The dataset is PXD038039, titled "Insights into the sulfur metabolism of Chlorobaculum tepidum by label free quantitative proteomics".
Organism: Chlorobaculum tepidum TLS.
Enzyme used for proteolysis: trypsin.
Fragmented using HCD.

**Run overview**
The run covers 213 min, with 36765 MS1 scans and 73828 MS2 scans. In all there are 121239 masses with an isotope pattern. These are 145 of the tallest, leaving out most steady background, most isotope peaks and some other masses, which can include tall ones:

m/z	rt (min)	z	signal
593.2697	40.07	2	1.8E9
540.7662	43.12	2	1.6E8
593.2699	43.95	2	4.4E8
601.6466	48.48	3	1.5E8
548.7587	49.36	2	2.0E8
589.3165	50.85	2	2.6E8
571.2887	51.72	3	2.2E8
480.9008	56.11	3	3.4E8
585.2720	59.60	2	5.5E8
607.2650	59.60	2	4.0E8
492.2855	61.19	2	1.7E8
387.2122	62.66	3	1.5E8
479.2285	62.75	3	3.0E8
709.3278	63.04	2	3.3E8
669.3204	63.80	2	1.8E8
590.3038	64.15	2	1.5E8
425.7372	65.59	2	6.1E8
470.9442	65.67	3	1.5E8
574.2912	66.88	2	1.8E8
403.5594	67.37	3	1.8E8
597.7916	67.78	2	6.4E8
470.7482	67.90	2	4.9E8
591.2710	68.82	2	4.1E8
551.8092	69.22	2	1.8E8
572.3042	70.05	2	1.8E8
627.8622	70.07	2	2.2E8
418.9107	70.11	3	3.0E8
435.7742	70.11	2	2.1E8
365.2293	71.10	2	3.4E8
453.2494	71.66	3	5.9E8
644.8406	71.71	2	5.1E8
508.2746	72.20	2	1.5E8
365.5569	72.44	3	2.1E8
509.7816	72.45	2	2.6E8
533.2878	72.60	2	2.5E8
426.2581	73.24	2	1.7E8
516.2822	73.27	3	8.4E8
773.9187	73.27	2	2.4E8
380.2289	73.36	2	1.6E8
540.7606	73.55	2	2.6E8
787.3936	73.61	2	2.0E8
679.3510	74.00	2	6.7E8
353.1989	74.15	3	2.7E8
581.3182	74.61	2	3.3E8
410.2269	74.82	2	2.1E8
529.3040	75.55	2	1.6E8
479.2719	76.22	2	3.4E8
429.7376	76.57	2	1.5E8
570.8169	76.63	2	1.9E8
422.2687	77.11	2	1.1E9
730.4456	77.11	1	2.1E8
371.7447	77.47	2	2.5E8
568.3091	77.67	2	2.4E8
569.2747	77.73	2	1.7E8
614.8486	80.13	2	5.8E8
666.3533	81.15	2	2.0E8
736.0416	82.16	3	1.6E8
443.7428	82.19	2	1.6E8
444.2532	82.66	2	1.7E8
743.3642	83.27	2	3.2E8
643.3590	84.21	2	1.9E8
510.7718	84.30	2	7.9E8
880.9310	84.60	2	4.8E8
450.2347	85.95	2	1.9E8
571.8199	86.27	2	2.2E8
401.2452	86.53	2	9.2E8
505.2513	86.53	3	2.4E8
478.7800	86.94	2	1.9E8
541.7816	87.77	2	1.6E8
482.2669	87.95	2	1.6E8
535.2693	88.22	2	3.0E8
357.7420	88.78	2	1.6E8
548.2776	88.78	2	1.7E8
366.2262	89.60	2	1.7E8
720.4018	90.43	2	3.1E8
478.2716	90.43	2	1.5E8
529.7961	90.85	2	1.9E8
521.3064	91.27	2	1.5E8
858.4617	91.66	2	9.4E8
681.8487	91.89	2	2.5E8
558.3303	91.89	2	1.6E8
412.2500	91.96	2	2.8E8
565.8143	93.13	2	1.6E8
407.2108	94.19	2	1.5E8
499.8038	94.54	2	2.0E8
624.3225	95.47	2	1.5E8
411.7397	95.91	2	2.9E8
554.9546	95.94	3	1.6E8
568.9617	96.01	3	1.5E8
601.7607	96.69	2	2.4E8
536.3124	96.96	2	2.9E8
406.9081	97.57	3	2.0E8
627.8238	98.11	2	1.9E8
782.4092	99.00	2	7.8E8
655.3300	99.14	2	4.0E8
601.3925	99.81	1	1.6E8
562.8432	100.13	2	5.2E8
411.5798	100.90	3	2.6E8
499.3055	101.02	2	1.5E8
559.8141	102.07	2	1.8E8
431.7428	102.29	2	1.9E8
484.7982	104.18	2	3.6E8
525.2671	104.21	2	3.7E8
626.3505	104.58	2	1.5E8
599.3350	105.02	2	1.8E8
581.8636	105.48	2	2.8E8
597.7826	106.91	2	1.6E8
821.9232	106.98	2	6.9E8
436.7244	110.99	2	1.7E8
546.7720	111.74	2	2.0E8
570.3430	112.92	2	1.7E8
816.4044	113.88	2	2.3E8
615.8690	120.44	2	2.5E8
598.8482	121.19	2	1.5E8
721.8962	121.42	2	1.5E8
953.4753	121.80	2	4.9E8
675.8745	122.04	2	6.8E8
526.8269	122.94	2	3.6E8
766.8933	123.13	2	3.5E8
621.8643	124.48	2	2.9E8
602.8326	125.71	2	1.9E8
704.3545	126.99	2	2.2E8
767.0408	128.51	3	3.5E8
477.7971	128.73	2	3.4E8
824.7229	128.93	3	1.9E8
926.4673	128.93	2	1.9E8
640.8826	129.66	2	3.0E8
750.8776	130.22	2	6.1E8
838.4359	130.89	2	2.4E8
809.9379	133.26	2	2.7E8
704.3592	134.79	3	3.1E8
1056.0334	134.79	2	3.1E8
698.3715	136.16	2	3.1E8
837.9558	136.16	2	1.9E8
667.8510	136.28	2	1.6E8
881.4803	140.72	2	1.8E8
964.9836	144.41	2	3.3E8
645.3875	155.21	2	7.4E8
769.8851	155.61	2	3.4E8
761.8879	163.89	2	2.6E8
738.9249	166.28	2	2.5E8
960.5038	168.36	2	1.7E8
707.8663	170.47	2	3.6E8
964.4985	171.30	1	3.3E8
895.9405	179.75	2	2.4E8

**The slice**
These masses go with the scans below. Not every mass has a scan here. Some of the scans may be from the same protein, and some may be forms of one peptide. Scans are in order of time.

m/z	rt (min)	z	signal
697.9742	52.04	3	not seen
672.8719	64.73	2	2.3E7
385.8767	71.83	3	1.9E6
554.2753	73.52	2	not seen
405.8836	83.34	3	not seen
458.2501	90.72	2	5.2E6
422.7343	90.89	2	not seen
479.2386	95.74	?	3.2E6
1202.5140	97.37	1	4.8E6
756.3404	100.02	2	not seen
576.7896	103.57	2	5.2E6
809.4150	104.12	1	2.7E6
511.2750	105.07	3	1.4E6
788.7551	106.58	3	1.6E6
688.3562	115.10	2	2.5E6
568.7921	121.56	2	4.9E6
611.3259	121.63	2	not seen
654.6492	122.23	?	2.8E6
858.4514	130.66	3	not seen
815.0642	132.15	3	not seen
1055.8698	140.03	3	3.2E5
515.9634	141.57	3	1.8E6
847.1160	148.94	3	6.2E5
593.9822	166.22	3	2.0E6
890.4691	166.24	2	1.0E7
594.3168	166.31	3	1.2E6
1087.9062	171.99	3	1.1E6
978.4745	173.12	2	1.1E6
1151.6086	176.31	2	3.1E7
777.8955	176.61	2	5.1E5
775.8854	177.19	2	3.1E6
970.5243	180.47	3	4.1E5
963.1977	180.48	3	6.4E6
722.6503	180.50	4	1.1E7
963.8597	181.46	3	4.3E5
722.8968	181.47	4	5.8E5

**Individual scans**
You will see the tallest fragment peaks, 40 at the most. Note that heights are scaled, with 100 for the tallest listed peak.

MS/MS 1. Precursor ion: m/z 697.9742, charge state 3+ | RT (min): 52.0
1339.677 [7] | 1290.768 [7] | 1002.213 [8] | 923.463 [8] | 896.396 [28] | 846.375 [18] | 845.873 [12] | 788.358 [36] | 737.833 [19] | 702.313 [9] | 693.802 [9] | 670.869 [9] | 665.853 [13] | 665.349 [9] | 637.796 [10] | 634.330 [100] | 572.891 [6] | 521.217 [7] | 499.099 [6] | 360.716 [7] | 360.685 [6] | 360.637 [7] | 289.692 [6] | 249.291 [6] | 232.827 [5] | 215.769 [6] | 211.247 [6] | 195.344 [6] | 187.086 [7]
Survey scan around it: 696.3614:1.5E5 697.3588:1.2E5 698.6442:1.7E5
ID: GGWTDTAENNASNRENAER (prob. 90%)
From: Type III restriction system endonuclease (res, Q8KDY3)
Peaks accounted for: 637.796: y11++, 693.802: y12-NH3++, 702.313: y12++, 788.358: y14++, 845.873: y15++, 846.375: y15++ iso1, 896.396: y16++

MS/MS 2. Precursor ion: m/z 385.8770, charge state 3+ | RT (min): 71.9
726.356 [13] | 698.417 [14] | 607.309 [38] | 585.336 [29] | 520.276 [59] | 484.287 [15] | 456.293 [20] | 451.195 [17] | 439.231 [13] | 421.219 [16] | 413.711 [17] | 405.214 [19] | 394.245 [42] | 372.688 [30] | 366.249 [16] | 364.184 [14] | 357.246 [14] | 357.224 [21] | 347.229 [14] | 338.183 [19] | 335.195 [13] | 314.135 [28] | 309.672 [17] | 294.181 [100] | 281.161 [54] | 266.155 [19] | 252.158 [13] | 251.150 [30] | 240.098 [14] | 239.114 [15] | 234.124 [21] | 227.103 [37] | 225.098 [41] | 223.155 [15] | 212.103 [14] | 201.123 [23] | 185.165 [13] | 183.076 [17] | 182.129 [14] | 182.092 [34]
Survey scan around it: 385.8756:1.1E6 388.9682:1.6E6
ID: QAVLHSPEFK (prob. 90%)
From: Type III restriction system endonuclease (res, Q8KDY3)
Peaks accounted for: 182.092: b2-H2O, 183.076: b2-NH3, 223.155: int(LH-CO), 225.098: int(HS), 227.103: int(PE), 251.150: int(LH), 266.155: b5-H2O++, 281.161: b3-H2O, 294.181: y2, 309.672: b6-H2O++, 314.135: int(SPE), 338.183: int(LHS), 372.688: y6++, 394.245: b4-H2O, 405.214: y3-H2O, 451.195: int(HSPE), 520.276: y4, 607.309: y5, 726.356: y6-H2O

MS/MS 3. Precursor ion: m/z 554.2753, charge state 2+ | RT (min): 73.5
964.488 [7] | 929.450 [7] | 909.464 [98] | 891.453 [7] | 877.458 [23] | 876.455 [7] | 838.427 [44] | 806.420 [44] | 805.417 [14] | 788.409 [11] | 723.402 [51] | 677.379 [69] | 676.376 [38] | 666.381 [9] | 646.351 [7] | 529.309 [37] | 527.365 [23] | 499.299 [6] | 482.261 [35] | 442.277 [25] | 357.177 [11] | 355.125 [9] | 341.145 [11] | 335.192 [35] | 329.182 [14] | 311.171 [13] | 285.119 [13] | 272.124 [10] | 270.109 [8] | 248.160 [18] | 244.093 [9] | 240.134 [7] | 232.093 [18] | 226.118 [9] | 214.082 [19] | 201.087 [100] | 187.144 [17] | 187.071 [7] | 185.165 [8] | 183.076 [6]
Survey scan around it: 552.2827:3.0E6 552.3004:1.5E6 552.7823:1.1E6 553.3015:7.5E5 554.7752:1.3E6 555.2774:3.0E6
ID: SGSAEFSGPLR (prob. 99%)
From: Heptosyltransferase (CT0221, Q8KFV0)
Peaks accounted for: 214.082: b3-H2O, 232.093: b3, 285.119: b4-H2O, 442.277: y4, 529.309: y5, 676.376: y6, 805.417: y7, 876.455: y8

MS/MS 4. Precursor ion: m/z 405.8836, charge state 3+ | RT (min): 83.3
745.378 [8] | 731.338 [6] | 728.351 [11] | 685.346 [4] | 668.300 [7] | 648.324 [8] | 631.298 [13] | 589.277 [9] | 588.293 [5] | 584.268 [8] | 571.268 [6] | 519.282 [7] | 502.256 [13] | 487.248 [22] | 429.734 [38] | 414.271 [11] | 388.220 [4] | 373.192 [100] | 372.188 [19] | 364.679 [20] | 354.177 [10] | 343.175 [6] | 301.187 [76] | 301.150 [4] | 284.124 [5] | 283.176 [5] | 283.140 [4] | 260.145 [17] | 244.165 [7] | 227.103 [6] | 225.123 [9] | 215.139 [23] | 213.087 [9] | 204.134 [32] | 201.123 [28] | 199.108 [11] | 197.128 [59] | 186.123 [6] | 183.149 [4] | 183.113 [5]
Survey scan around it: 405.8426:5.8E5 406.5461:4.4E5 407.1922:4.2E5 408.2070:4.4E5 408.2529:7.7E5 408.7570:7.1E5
ID: GDKAPDFALPGK (prob. 99%)
From: Thiol:disulfide interchange protein DsbE, putative (CT1072, Q8KDH8)
Peaks accounted for: 186.123: y2-H2O, 204.134: y2, 283.140: b3-H2O, 283.176: y3-H2O, 284.124: b3-NH3, 301.150: b3, 301.187: y3, 354.177: b4-H2O, 372.188: b4, 414.271: y4, 584.268: b6, 731.338: b7

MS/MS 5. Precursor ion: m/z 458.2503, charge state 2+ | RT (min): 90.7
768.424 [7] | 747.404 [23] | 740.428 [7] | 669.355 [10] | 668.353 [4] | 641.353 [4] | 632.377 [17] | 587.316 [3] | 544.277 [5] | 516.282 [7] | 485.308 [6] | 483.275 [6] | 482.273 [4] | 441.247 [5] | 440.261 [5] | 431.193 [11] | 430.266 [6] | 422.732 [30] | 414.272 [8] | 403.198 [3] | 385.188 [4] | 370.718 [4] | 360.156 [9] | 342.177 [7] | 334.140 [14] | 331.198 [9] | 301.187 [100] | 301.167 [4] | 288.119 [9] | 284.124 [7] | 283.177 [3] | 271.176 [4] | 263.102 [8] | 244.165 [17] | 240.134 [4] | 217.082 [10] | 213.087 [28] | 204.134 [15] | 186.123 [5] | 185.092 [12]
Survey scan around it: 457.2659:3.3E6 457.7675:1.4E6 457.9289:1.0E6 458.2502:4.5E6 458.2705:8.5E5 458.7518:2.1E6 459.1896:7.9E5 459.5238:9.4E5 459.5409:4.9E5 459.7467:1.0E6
Relative to scan 4, the neutral mass is about 300.14 Da lighter. The peaks in common include that scan's y2, y3 and y4. Moved by the same mass: scan 4's b6 to 284.124 (b3 here), b7 to 431.193 (b4 here).
ID: APDFALPGK (prob. 99%)
From: Thiol:disulfide interchange protein DsbE, putative (CT1072, Q8KDH8)
Peaks accounted for: 185.092: int(PD-CO), 186.123: y2-H2O, 204.134: y2, 213.087: int(PD), 263.102: int(DF), 283.177: y3-H2O, 284.124: b3, 301.187: y3, 334.140: int(DFA), 360.156: int(PDF), 403.198: a4, 414.272: y4, 422.732: y8++, 431.193: b4, 485.308: y5, 544.277: int(PDFAL), 632.377: y6, 747.404: y7

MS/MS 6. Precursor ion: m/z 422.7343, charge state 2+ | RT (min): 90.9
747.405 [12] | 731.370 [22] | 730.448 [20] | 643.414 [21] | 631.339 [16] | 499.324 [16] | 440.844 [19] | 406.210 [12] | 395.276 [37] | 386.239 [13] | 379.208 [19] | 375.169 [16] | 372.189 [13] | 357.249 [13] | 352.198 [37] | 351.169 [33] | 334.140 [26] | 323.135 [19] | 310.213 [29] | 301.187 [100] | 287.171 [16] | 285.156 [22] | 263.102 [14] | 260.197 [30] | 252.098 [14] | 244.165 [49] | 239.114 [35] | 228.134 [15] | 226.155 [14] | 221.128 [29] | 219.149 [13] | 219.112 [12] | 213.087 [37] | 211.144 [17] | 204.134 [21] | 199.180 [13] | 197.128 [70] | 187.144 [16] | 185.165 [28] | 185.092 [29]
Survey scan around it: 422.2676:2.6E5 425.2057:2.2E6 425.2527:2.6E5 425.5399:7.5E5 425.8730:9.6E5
Compared with scan 5, this peptide measures about 71.03 Da lighter. The peaks in common include scan 5's y2, y3 and y7. Shifted by that mass: that scan's b3 to 213.087 (b2 here).
ID: PDFALPGK (prob. 90%)
From: Thiol:disulfide interchange protein DsbE, putative (CT1072, Q8KDH8)
Peaks accounted for: 185.092: a2, 204.134: y2, 213.087: b2, 301.187: y3, 334.140: int(DFA), 747.405: y7

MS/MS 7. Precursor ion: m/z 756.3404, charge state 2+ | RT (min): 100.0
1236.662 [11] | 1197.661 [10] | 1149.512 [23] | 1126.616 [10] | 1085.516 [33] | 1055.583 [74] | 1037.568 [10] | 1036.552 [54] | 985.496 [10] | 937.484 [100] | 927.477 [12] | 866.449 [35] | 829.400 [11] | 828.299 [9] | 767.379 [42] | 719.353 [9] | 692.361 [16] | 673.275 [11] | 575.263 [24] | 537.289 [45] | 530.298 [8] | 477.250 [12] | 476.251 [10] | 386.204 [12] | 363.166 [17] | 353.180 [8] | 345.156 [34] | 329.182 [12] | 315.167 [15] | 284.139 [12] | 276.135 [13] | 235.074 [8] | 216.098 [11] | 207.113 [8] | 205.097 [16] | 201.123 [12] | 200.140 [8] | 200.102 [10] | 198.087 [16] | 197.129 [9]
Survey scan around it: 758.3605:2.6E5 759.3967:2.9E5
ID: QSFPWM[Oxidation]NQMQAK (prob. 90%)
From: Thiol:disulfide interchange protein DsbE, putative (CT1072, Q8KDH8)
Peaks accounted for: 198.087: b2-H2O, 200.140: y2-H2O, 201.123: y2-NH3, 216.098: b2, 329.182: y3-NH3, 345.156: b3-H2O, 363.166: b3, 477.250: y4, 575.263: y9++, 673.275: int(PWM[Oxidation]NQ), 719.353: y6, 1085.516: y9-CH4SO, 1149.512: y9
Apparently also in the isolation window: FGASLVAVTEPHQR/2 at m/z 756.40, with 205.097: b2, 276.135: b3, 476.251: b5, 537.289: y4, 767.379: y6, 866.449: y7, 937.484: y8, 1036.552: y9, 1236.662: y11

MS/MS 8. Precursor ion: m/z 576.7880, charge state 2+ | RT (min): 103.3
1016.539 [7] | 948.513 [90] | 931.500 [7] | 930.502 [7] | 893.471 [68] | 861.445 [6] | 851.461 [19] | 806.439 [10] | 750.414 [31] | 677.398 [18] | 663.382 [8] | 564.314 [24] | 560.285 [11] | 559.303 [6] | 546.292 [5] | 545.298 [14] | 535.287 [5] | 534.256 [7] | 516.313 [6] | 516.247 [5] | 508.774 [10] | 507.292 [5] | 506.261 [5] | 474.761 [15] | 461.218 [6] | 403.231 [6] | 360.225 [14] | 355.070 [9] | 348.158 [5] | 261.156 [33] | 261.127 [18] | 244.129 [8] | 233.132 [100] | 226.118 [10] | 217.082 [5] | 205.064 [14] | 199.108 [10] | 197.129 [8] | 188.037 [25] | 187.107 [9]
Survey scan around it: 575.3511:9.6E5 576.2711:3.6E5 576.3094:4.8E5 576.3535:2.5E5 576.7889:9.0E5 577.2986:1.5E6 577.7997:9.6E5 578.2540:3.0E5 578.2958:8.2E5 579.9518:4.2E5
ID: GM[Oxidation]PTSFLIDR (prob. 99%)
From: Thiol:disulfide interchange protein DsbE, putative (CT1072, Q8KDH8)
Peaks accounted for: 205.064: b2, 403.231: y3, 474.761: y8++, 516.313: y4, 546.292: int(PTSFL), 663.382: y5, 750.414: y6, 851.461: y7, 930.502: y8-H2O, 931.500: y8-H2O iso1, 948.513: y8
Apparently also in the isolation window: M[Oxidation]ISELGFVNK/2 at m/z 577.30, with 261.127: b2, 261.156: y2, 348.158: b3, 360.225: y3, 507.292: y4, 564.314: y5, 677.398: y6, 806.439: y7, 893.471: y8

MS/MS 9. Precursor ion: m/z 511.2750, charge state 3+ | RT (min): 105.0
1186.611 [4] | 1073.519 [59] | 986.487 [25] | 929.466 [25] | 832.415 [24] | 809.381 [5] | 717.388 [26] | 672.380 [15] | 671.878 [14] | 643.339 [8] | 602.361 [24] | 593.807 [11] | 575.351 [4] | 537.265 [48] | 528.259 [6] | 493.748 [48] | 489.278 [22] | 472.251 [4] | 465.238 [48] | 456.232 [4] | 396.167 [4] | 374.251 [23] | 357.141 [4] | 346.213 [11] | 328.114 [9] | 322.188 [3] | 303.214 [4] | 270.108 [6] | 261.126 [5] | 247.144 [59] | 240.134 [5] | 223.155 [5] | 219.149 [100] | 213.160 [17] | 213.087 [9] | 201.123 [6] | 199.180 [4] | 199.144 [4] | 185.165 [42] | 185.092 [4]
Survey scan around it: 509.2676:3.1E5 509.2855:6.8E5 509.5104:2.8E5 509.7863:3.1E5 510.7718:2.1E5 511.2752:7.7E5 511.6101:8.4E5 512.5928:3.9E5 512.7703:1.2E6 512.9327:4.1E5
ID: FVVLSGPDDLDAKR (prob. 99%)
From: Heptosyltransferase (CT0221, Q8KFV0)
Peaks accounted for: 185.092: int(PD-CO), 185.165: int(VL-CO), 199.144: int(VV), 201.123: int(LS), 213.087: int(PD), 213.160: int(VL), 219.149: a2, 247.144: b2, 270.108: int(GPD), 303.214: y2, 328.114: int(PDD), 346.213: b3, 357.141: int(SGPD), 374.251: y3, 456.232: y8-H2O++, 465.238: y8++, 472.251: y4-NH3, 489.278: y4, 493.748: y9++, 528.259: y10-H2O++, 537.265: y10++, 593.807: y11++, 602.361: y5, 643.339: y12++, 717.388: y6, 832.415: y7, 929.466: y8, 986.487: y9, 1073.519: y10, 1186.611: y11

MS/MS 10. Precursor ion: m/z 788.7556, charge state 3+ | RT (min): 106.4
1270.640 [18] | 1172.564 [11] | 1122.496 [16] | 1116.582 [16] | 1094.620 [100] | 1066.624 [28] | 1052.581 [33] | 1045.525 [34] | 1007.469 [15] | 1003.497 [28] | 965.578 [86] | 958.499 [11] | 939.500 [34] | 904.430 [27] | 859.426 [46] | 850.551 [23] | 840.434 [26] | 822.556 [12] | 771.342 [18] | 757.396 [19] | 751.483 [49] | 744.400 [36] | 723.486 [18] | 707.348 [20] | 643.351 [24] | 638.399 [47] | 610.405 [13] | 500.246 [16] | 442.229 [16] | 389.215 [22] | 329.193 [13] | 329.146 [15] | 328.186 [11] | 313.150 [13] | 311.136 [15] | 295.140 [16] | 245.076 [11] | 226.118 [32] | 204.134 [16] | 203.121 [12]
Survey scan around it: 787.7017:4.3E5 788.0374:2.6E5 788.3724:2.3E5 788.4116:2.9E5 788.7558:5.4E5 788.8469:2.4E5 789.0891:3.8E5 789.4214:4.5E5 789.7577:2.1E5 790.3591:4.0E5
ID: ATRPIVIVDEPQSVDGGLQGQGK (prob. 99%)
From: Type III restriction system endonuclease (res, Q8KDY3)
Peaks accounted for: 204.134: y2, 226.118: int(PQ), 245.076: int(DE), 295.140: int(PQS-H2O), 313.150: int(PQS), 328.186: int(IVD), 329.146: int(VDGG), 329.193: b3, 389.215: y4, 500.246: y5-NH3, 610.405: a6, 638.399: b6, 723.486: a7, 744.400: y8, 751.483: b7, 822.556: a8, 850.551: b8, 859.426: y9, 958.499: y10, 965.578: b9, 1045.525: y11, 1066.624: a10, 1094.620: b10, 1270.640: y13

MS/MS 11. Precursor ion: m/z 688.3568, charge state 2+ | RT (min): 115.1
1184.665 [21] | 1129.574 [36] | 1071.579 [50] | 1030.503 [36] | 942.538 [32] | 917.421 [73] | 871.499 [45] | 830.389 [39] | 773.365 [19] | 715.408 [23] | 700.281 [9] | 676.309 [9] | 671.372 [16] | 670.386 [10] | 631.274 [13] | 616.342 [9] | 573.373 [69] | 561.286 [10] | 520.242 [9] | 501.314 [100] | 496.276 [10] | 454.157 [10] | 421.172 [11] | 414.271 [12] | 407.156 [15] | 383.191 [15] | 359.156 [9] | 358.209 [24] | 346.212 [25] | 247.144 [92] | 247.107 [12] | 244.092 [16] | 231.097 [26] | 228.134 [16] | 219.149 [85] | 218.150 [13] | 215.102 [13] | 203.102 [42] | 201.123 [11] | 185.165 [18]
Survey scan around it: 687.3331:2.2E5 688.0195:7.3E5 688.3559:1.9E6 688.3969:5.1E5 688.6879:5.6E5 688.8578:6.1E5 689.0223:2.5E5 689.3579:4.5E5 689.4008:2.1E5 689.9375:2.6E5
Against scan 9, this peptide measures about 156.10 Da lighter. The peaks in common include that scan's b2 and b3. Shifted by that mass: scan 9's y3 to 218.150 (y2 here), y6 to 561.286 (y5 here), y7 to 676.309 (y6 here), y8 to 773.365 (y7 here), y9 to 830.389 (y8 here).
ID: FVVLSGPDDLDAK (prob. 99%)
From: Heptosyltransferase (CT0221, Q8KFV0)
Peaks accounted for: 201.123: y2-NH3, 218.150: y2, 219.149: a2, 247.144: b2, 346.212: b3, 561.286: y5, 676.309: y6, 773.365: y7, 830.389: y8, 917.421: y9, 1030.503: y10, 1129.574: y11

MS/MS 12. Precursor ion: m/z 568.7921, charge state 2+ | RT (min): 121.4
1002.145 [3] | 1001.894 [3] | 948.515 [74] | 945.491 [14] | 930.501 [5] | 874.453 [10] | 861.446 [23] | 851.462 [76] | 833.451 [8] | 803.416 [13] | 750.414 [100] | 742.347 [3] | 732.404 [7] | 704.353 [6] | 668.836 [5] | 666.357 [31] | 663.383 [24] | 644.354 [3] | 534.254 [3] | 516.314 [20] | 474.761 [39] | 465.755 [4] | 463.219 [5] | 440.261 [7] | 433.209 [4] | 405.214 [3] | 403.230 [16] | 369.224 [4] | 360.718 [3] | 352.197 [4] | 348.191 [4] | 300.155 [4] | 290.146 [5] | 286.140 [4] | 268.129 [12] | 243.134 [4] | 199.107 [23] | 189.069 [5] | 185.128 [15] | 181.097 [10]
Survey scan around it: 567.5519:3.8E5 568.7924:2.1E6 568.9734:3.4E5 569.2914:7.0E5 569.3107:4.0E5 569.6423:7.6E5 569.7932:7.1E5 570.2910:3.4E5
Against scan 8, this peptide measures about 15.99 Da lighter. Recurring here: that scan's y3, y4, y5, y6, y7, y8 and y8++. Moved by the same mass: scan 8's b2 to 189.069.
ID: GMPTSFLIDR (prob. 99%)
From: Thiol:disulfide interchange protein DsbE, putative (CT1072, Q8KDH8)
Peaks accounted for: 181.097: int(PT-H2O), 189.069: b2, 199.107: int(PT), 268.129: int(PTS-H2O), 286.140: int(PTS), 290.146: y2, 348.191: int(SFL), 403.230: y3, 433.209: int(PTSF), 465.755: y8-H2O++, 474.761: y8++, 516.314: y4, 663.383: y5, 732.404: y6-H2O, 750.414: y6, 833.451: y7-H2O, 851.462: y7, 930.501: y8-H2O, 948.515: y8

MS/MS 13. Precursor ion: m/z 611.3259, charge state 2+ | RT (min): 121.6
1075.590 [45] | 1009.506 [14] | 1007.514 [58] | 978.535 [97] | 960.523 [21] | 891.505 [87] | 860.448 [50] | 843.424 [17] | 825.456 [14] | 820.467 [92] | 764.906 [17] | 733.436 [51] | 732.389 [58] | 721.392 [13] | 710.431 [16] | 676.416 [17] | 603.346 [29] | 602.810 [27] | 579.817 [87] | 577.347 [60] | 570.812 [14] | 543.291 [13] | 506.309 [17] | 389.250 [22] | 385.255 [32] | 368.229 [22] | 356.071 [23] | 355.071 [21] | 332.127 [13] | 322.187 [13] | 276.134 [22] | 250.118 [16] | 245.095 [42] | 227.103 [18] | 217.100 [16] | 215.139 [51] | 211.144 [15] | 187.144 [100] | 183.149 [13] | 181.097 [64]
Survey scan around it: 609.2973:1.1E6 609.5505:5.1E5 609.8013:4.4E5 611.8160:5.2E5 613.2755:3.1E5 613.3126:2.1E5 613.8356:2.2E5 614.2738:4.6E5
ID: TLFQEVDLTR (prob. 99%)
From: Type III restriction system endonuclease (res, Q8KDY3)
Peaks accounted for: 187.144: a2, 215.139: b2, 389.250: y3, 602.810: parent-NH3++, 603.346: y5, 732.389: y6, 843.424: y7-NH3, 860.448: y7, 1007.514: y8

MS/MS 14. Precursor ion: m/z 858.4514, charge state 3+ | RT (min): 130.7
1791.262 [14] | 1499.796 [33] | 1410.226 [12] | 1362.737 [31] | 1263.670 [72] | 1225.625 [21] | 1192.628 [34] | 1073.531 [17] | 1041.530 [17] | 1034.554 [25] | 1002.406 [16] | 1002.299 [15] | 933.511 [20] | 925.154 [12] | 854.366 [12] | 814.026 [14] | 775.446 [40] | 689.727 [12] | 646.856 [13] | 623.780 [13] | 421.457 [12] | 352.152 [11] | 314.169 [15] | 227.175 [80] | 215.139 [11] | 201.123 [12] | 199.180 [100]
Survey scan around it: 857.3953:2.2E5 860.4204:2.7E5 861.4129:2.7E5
ID: LLVTPDTSM[Oxidation]VHVASATGTPVAGLYR as its M+1 isotope (prob. 90%)
From: Heptosyltransferase (CT0221, Q8KFV0)
Peaks accounted for: 199.180: a2, 201.123: int(VT), 227.175: b2, 775.446: y7, 933.511: y9, 1034.554: y10, 1041.530: y21-CH4SO++, 1073.531: y21++, 1192.628: y12, 1263.670: y13, 1362.737: y14, 1499.796: y15

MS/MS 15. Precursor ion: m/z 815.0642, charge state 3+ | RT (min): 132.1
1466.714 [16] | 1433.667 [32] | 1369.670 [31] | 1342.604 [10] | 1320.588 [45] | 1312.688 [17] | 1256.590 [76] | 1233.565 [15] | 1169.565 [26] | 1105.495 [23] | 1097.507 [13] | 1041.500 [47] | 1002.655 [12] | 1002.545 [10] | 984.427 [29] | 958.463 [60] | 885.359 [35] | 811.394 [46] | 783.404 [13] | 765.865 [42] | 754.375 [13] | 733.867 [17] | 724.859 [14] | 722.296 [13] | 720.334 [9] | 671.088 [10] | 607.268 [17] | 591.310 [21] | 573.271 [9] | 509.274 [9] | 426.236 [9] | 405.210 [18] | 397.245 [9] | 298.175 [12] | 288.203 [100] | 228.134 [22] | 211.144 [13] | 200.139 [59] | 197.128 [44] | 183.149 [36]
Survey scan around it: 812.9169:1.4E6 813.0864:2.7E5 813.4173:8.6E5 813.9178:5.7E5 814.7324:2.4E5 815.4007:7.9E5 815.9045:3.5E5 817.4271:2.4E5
ID: NLLDANKGVYEQIVYDSDTER as its M+1 isotope (prob. 90%)
From: Type III restriction system endonuclease (res, Q8KDY3)
Peaks accounted for: 200.139: a2, 228.134: b2, 405.210: y3, 509.274: b5-H2O, 607.268: y5, 722.296: y6, 885.359: y7, 958.463: y16++, 984.427: y8, 1097.507: y9

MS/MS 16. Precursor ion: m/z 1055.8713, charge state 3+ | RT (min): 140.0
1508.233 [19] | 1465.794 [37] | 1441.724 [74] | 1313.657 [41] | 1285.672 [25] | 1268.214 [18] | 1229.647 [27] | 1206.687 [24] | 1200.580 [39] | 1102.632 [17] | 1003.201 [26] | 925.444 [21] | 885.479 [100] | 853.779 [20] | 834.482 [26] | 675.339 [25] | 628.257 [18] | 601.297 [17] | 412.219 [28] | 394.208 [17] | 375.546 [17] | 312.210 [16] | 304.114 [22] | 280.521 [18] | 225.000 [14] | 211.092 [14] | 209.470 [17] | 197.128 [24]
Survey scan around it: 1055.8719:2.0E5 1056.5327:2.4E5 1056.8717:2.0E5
ID: FGVVEQHQFAGIPVSQPDGSTVPLGVEQSR (prob. 60%)
From: Type III restriction system endonuclease (res, Q8KDY3), if the peptide is right
Peaks accounted for: 197.128: int(PV), 412.219: int(PVSQ), 601.297: y5-NH3, 675.339: y6, 885.479: y8, 925.444: b8, 1200.580: b11, 1229.647: y12, 1285.672: a12, 1313.657: b12, 1441.724: y14

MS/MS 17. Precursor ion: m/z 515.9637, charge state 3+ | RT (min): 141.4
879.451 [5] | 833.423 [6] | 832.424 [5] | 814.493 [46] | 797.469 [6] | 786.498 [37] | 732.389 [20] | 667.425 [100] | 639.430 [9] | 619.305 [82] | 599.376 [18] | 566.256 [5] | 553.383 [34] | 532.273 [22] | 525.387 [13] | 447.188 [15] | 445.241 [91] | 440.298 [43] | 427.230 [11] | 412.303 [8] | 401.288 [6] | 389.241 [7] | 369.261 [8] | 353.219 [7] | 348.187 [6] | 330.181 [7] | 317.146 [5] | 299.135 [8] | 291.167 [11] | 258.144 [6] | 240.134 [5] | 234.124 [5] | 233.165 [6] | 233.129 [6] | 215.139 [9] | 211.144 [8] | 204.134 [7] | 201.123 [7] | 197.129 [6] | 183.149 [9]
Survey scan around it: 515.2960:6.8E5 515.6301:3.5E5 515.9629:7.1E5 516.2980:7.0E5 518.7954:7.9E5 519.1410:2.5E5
ID: RVLALNFLSSPGSGK (prob. 99%)
From: Hydrogenase accessory protein HypB (hypB, Q8KBI9)
Peaks accounted for: 201.123: int(LS), 204.134: y2, 291.167: y3, 299.135: int(PGSG), 330.181: y4-H2O, 348.187: y4, 369.261: b3, 412.303: a4, 427.230: y5-H2O, 440.298: b4, 445.241: y5, 525.387: a5, 532.273: y6, 553.383: b5, 619.305: y7, 639.430: a6, 667.425: b6, 732.389: y8, 786.498: a7, 797.469: b7-NH3, 814.493: b7, 879.451: y9

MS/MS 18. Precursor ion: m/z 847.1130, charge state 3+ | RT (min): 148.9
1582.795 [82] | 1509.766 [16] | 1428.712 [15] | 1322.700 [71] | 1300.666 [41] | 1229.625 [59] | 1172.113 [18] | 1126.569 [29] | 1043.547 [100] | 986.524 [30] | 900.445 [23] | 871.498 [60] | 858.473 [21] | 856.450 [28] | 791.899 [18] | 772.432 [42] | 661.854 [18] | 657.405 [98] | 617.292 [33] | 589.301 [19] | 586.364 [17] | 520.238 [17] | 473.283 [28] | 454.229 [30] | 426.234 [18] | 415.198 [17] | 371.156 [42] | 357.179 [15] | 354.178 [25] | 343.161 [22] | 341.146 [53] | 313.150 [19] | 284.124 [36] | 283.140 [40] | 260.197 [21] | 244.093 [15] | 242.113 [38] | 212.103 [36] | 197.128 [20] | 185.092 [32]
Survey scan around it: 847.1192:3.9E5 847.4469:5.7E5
ID: VPGGELYLKPGQAWGDVDALAVQR (prob. 99%)
From: Type III restriction system endonuclease (res, Q8KDY3)
Peaks accounted for: 197.128: b2, 212.103: int(PGG), 244.093: int(GGE), 283.140: int(PGQ), 341.146: int(PGGE), 354.178: int(PGQA), 357.179: int(GGEL), 454.229: int(PGGEL), 473.283: y4, 586.364: y5, 617.292: int(PGGELY), 657.405: y6, 772.432: y7, 791.899: y15++, 871.498: y8, 986.524: y9, 1043.547: y10, 1172.113: y22++, 1229.625: y11, 1300.666: y12, 1428.712: y13, 1582.795: y15

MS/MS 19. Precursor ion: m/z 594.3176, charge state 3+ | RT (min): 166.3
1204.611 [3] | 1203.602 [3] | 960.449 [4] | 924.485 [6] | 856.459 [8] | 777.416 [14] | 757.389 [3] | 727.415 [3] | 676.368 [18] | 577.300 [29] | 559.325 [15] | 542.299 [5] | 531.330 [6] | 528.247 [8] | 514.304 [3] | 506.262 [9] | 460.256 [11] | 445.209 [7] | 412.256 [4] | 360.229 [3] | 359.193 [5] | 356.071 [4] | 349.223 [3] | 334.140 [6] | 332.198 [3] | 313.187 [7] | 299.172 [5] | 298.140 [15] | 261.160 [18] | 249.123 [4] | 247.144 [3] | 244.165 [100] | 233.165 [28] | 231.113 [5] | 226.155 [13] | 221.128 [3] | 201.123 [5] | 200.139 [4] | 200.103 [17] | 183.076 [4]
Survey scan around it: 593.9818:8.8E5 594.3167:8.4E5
ID: FLAQVPAEFTVAFDPK as its M+1 isotope (prob. 99%)
From: Thiol:disulfide interchange protein DsbE, putative (CT1072, Q8KDH8)
Peaks accounted for: 200.103: int(AQ), 201.123: int(TV), 221.128: int(FT-CO), 226.155: y2-H2O, 231.113: int(FT-H2O), 233.165: a2, 244.165: y2, 249.123: int(FT), 261.160: b2, 298.140: int(PAE), 299.172: int(AQV), 313.187: int(LAQ), 332.198: b3, 334.140: int(AFD), 359.193: y3, 412.256: int(LAQV), 445.209: int(PAEF), 460.256: b4, 506.262: y4, 531.330: a5, 542.299: b5-NH3, 559.325: b5, 577.300: y5, 676.368: y6, 727.415: b7, 777.416: y7, 856.459: b8, 924.485: y8, 1203.602: y11-H2O, 1204.611: y11-H2O iso1

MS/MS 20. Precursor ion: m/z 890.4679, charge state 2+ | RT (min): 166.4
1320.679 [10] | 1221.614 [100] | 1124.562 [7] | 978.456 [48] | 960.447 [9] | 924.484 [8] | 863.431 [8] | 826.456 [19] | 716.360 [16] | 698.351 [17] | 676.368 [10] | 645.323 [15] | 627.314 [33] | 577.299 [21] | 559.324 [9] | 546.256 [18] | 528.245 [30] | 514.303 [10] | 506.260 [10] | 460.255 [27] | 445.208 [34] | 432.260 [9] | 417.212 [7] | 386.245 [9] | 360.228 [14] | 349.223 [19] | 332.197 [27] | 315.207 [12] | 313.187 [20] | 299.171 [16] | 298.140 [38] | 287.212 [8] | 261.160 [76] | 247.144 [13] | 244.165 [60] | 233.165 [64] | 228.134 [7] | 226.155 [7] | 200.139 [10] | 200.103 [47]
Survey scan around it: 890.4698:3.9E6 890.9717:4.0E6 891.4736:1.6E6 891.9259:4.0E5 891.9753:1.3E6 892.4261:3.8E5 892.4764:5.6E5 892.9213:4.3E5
ID: FLAQVPAEFTVAFDPK (prob. 99%)
From: Thiol:disulfide interchange protein DsbE, putative (CT1072, Q8KDH8)
Peaks accounted for: 200.103: int(AQ), 200.139: int(QV-CO), 226.155: y2-H2O, 228.134: int(QV), 233.165: a2, 244.165: y2, 261.160: b2, 298.140: int(PAE), 299.171: int(AQV), 313.187: int(LAQ), 332.197: b3, 432.260: a4, 445.208: int(PAEF), 460.255: b4, 506.260: y4, 546.256: int(PAEFT), 559.324: b5, 577.299: y5, 645.323: int(PAEFTV), 676.368: y6, 716.360: y13-NH3++, 924.484: y8, 1124.562: y10, 1221.614: y11, 1320.679: y12

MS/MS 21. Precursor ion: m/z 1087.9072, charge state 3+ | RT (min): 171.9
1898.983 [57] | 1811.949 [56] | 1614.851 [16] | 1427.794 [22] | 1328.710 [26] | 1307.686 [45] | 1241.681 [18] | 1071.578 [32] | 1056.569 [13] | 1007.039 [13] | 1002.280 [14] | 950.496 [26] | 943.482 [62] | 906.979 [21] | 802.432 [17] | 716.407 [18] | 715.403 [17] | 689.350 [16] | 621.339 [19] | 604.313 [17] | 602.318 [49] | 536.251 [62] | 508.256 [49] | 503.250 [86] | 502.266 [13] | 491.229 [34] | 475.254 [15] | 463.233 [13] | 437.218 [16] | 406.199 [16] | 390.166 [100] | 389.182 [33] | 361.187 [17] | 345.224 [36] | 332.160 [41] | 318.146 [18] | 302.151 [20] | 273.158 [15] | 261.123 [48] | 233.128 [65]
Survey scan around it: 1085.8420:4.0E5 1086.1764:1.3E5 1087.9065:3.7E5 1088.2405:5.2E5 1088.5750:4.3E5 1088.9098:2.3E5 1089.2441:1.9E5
ID: FGPYAIPYEIVISPTGEVSGIKPESVADAVR (prob. 90%)
From: Heptosyltransferase (CT0221, Q8KFV0)
Peaks accounted for: 302.151: b3, 318.146: int(GPY), 332.160: int(PYA), 345.224: y3, 389.182: int(GPYA), 390.166: int(PYE), 406.199: int(YEI), 503.250: int(IPYE), 508.256: a5, 536.251: b5, 602.318: int(PYEIV), 621.339: y12++, 715.403: int(PYEIVI), 943.482: y9, 1071.578: y10, 1241.681: y12, 1307.686: b25-H2O++, 1328.710: y13, 1427.794: y14, 1811.949: y18, 1898.983: y19

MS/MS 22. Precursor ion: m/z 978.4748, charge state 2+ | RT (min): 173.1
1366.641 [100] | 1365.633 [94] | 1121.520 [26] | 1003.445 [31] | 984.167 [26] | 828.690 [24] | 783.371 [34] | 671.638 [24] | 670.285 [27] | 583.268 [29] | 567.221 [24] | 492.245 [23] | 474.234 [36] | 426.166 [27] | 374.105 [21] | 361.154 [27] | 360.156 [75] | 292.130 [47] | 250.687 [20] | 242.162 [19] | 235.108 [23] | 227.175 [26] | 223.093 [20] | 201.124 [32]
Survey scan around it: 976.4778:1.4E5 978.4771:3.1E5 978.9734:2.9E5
ID: SLYAGVPFDYFLYDSAK (prob. 90%)
From: Type III restriction system endonuclease (res, Q8KDY3)
Peaks accounted for: 201.124: b2, 292.130: int(YAG), 360.156: int(PFD), 426.166: int(FDY), 474.234: b5-H2O, 492.245: b5, 583.268: y5, 670.285: int(PFDYF), 783.371: int(PFDYFL), 1121.520: y9, 1365.633: y11, 1366.641: y11 iso1

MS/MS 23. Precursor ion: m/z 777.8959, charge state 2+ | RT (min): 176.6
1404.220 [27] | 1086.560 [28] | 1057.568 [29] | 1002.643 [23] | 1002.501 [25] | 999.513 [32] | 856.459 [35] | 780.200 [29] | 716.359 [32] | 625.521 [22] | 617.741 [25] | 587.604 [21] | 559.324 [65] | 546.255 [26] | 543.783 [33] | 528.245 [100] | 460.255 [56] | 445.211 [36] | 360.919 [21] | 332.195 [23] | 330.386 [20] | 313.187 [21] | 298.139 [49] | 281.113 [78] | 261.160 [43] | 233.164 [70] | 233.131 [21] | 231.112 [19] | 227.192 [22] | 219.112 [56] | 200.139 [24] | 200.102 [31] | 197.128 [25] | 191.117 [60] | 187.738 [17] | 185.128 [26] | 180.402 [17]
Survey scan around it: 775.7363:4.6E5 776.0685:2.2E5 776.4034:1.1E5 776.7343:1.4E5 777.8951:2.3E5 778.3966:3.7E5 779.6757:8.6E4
Compared with scan 20, this peptide measures about 225.14 Da lighter. Recurring here: scan 20's b2, b3, b4 and b5. Shifted by that mass: scan 20's y4 to 281.113 (y2 here).
ID: FLAQVPAEFTVAFD (prob. 90%)
From: Thiol:disulfide interchange protein DsbE, putative (CT1072, Q8KDH8)
Peaks accounted for: 233.164: a2, 261.160: b2, 281.113: y2, 298.139: int(PAE), 313.187: int(LAQ), 332.195: b3, 445.211: int(PAEF), 460.255: b4, 546.255: int(PAEFT), 559.324: b5, 856.459: b8, 1086.560: b10-H2O

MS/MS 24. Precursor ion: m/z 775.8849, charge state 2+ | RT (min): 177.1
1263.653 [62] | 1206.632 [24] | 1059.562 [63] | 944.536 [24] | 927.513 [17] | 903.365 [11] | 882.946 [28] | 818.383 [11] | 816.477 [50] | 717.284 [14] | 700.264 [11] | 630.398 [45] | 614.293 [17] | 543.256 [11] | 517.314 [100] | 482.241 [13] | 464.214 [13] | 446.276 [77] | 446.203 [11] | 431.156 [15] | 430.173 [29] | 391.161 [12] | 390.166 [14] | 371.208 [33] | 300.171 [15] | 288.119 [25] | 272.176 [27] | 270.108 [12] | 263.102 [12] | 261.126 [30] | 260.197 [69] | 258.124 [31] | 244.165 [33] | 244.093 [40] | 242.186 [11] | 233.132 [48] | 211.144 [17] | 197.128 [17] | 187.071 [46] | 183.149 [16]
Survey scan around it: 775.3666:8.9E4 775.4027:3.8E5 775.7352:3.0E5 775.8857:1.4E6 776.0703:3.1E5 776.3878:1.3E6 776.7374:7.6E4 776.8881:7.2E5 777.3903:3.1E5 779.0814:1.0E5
ID: TGEGFDQWIAWLK (prob. 99%)
From: Hydrogenase accessory protein HypB (hypB, Q8KBI9)
Peaks accounted for: 187.071: int(GE), 242.186: y2-H2O, 244.093: int(DQ), 258.124: int(AW), 260.197: y2, 263.102: int(FD), 270.108: b3-H2O, 272.176: int(WI-CO), 288.119: b3, 300.171: int(WI), 371.208: int(WIA), 391.161: int(FDQ), 430.173: int(DQW), 446.276: y3, 517.314: y4, 543.256: int(DQWI), 630.398: y5, 717.284: b7-H2O, 816.477: y6, 903.365: b8-H2O, 927.513: y7-NH3, 944.536: y7, 1059.562: y8, 1206.632: y9, 1263.653: y10

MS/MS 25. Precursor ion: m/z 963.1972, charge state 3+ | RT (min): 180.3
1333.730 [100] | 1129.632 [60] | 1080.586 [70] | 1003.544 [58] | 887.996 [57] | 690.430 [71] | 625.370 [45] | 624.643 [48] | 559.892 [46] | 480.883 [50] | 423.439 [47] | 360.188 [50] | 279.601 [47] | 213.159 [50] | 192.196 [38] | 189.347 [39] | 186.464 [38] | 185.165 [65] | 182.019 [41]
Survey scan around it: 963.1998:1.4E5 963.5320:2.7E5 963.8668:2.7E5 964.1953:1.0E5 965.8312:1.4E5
ID: VLLQHVGFRPADKEALEQQILAALGGN (prob. 60%)
From: Thiol:disulfide interchange protein DsbE, putative (CT1072, Q8KDH8), if the peptide is right
Peaks accounted for: 185.165: a2, 213.159: b2, 360.188: y4, 690.430: b6, 887.996: b16++, 1080.586: b19++, 1333.730: b12

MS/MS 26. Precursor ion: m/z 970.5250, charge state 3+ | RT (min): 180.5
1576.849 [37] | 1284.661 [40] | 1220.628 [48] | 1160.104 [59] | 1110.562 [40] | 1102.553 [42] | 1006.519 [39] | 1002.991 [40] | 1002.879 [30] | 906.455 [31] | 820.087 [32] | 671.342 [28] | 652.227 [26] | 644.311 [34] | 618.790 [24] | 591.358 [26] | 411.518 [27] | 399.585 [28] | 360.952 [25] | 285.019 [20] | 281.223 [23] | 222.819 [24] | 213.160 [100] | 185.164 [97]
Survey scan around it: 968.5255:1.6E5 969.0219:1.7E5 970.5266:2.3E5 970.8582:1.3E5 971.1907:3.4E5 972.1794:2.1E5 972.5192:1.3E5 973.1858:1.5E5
ID: VLLQHVGFRPADKEALEQQILAALGGN with a sodium ion in place of a proton (+21.982 Da); the site is not settled (prob. 40%)
From: Thiol:disulfide interchange protein DsbE, putative (CT1072, Q8KDH8), if the peptide is right
Peaks accounted for: 185.164: a2, 213.160: b2, 591.358: b5, 1110.562: y21++, 1160.104: y22++, 1576.849: y15

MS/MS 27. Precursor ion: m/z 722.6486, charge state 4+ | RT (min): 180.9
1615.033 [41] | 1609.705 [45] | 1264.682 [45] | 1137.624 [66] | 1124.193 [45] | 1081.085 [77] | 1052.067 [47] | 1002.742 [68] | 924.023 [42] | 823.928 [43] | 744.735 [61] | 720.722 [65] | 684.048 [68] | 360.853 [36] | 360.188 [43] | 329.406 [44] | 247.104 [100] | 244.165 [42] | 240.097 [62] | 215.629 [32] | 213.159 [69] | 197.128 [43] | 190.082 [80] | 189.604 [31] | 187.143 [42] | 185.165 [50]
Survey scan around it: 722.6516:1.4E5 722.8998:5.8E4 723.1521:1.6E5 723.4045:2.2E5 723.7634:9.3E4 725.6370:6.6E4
ID: VLLQHVGFRPADKEALEQQILAALGGN (prob. 60%)
From: Thiol:disulfide interchange protein DsbE, putative (CT1072, Q8KDH8), if the peptide is right
Peaks accounted for: 185.165: a2, 190.082: y2, 213.159: b2, 247.104: y3, 360.188: y4, 720.722: b19+++

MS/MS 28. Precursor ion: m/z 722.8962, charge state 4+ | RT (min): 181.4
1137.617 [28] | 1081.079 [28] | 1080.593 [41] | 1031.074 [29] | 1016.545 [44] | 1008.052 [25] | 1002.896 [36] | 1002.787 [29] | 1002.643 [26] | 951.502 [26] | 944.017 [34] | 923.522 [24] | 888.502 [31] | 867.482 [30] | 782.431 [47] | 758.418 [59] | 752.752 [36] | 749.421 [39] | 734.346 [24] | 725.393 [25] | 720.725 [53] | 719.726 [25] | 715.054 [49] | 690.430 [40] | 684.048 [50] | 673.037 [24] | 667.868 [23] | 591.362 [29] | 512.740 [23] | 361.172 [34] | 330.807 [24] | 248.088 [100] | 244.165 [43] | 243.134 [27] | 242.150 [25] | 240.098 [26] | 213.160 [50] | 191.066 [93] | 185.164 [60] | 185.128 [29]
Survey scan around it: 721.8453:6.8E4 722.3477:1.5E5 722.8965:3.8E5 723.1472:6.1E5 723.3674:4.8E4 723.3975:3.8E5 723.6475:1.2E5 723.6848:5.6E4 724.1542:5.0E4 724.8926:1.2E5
ID: VLLQHVGFRPADKEALEQQILAALGGN[Deamidated] (prob. 85%)
From: Thiol:disulfide interchange protein DsbE, putative (CT1072, Q8KDH8)
Peaks accounted for: 185.128: int(AL), 185.164: a2, 191.066: y2, 213.160: b2, 242.150: int(LQ), 243.134: int(LE), 248.088: y3, 361.172: y4, 591.362: b5, 690.430: b6, 720.725: b19+++, 758.418: b20+++, 944.017: b17-NH3++, 1016.545: b18++

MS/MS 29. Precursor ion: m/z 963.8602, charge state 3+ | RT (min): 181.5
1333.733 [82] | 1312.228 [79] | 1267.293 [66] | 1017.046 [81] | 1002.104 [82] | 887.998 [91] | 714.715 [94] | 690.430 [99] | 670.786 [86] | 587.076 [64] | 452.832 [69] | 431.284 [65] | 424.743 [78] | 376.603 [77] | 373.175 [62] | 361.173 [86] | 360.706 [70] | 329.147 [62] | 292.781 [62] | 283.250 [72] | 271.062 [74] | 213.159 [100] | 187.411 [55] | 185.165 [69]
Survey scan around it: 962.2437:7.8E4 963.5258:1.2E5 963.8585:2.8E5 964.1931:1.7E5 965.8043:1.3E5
ID: VLLQHVGFRPADKEALEQQILAALGGN[Deamidated] as its M+1 isotope (prob. 30%); or VLLQHVGFRPADKEALEQ[Deamidated]QILAALGGN as its M+1 isotope (prob. 25%)
From: Thiol:disulfide interchange protein DsbE, putative (CT1072, Q8KDH8), if the peptide is right
Fragments explained for the leading candidate: 185.165: a2, 213.159: b2, 361.173: y4, 690.430: b6, 887.998: b16++, 1312.228: b24-H2O++, 1333.733: b12

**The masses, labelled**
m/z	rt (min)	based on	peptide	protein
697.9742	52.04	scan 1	GGWTDTAENNASNRENAER	res
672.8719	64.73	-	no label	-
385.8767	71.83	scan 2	QAVLHSPEFK	res
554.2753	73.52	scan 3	SGSAEFSGPLR	Heptosyltransferase (Q8KFV0)
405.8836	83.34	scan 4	GDKAPDFALPGK	Thiol:disulfide interchange protein DsbE, putative (Q8KDH8)
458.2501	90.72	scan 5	APDFALPGK	Thiol:disulfide interchange protein DsbE, putative (Q8KDH8)
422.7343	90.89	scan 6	PDFALPGK	Thiol:disulfide interchange protein DsbE, putative (Q8KDH8)
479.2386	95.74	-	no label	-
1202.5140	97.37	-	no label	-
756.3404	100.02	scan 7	QSFPWM[Oxidation]NQMQAK	Thiol:disulfide interchange protein DsbE, putative (Q8KDH8)
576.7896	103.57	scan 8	GM[Oxidation]PTSFLIDR	Thiol:disulfide interchange protein DsbE, putative (Q8KDH8)
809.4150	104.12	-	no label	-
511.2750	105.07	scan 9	FVVLSGPDDLDAKR	Heptosyltransferase (Q8KFV0)
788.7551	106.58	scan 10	ATRPIVIVDEPQSVDGGLQGQGK	res
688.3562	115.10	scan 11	FVVLSGPDDLDAK	Heptosyltransferase (Q8KFV0)
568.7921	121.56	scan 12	GMPTSFLIDR	Thiol:disulfide interchange protein DsbE, putative (Q8KDH8)
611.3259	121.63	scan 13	TLFQEVDLTR	res
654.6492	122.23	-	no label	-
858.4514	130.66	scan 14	LLVTPDTSM[Oxidation]VHVASATGTPVAGLYR as its M+1 isotope	Heptosyltransferase (Q8KFV0)
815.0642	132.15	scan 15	NLLDANKGVYEQIVYDSDTER as its M+1 isotope	res
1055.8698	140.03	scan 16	FGVVEQHQFAGIPVSQPDGSTVPLGVEQSR (uncertain)	res, if the peptide is right
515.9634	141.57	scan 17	RVLALNFLSSPGSGK	hypB
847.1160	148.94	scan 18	VPGGELYLKPGQAWGDVDALAVQR	res
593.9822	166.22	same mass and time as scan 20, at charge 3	FLAQVPAEFTVAFDPK	Thiol:disulfide interchange protein DsbE, putative (Q8KDH8)
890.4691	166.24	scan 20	FLAQVPAEFTVAFDPK	Thiol:disulfide interchange protein DsbE, putative (Q8KDH8)
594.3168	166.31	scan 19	FLAQVPAEFTVAFDPK as its M+1 isotope	Thiol:disulfide interchange protein DsbE, putative (Q8KDH8)
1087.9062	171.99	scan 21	FGPYAIPYEIVISPTGEVSGIKPESVADAVR	Heptosyltransferase (Q8KFV0)
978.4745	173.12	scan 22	SLYAGVPFDYFLYDSAK	res
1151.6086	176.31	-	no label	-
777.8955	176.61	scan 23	FLAQVPAEFTVAFD	Thiol:disulfide interchange protein DsbE, putative (Q8KDH8)
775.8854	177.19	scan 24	TGEGFDQWIAWLK	hypB
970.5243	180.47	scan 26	VLLQHVGFRPADKEALEQQILAALGGN plus a sodium ion in place of a proton (+21.982 Da), site not determined (only a guess)	Thiol:disulfide interchange protein DsbE, putative (Q8KDH8), if the peptide is right
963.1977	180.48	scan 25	VLLQHVGFRPADKEALEQQILAALGGN (uncertain)	Thiol:disulfide interchange protein DsbE, putative (Q8KDH8), if the peptide is right
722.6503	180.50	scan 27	VLLQHVGFRPADKEALEQQILAALGGN (uncertain)	Thiol:disulfide interchange protein DsbE, putative (Q8KDH8), if the peptide is right
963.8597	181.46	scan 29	VLLQHVGFRPADKEALEQQILAALGGN[Deamidated] as its M+1 isotope (only a guess)	Thiol:disulfide interchange protein DsbE, putative (Q8KDH8), if the peptide is right
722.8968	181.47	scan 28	VLLQHVGFRPADKEALEQQILAALGGN[Deamidated]	Thiol:disulfide interchange protein DsbE, putative (Q8KDH8)

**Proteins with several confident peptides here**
- Scans 1, 2, 10, 13, 15, 18 and 22: 7 peptides of Type III restriction system endonuclease (res, Q8KDY3). These scans cover residues 146-162, 211-233, 361-384, 453-462, 478-496, 701-710 and 869-889 of its 991 residues. Scan 16 may belong here too.
- Scans 3, 9, 11, 14 and 21: 5 peptides of Heptosyltransferase (CT0221, Q8KFV0). These scans cover residues 127-137, 337-350, 380-404 and 413-443 of its 454 residues.
- Scans 4, 5, 6, 7, 8, 12, 19, 20, 23 and 28: 8 peptides of Thiol:disulfide interchange protein DsbE, putative (CT1072, Q8KDH8). These scans cover residues 32-43, 71-82, 105-120, 131-140 and 144-170 of its 170 residues. Scans 25, 26, 27 and 29 may belong here too.
- Scans 17 and 24: 2 peptides of Hydrogenase accessory protein HypB (hypB, Q8KBI9). These scans cover residues 91-105 and 261-273 of its 279 residues.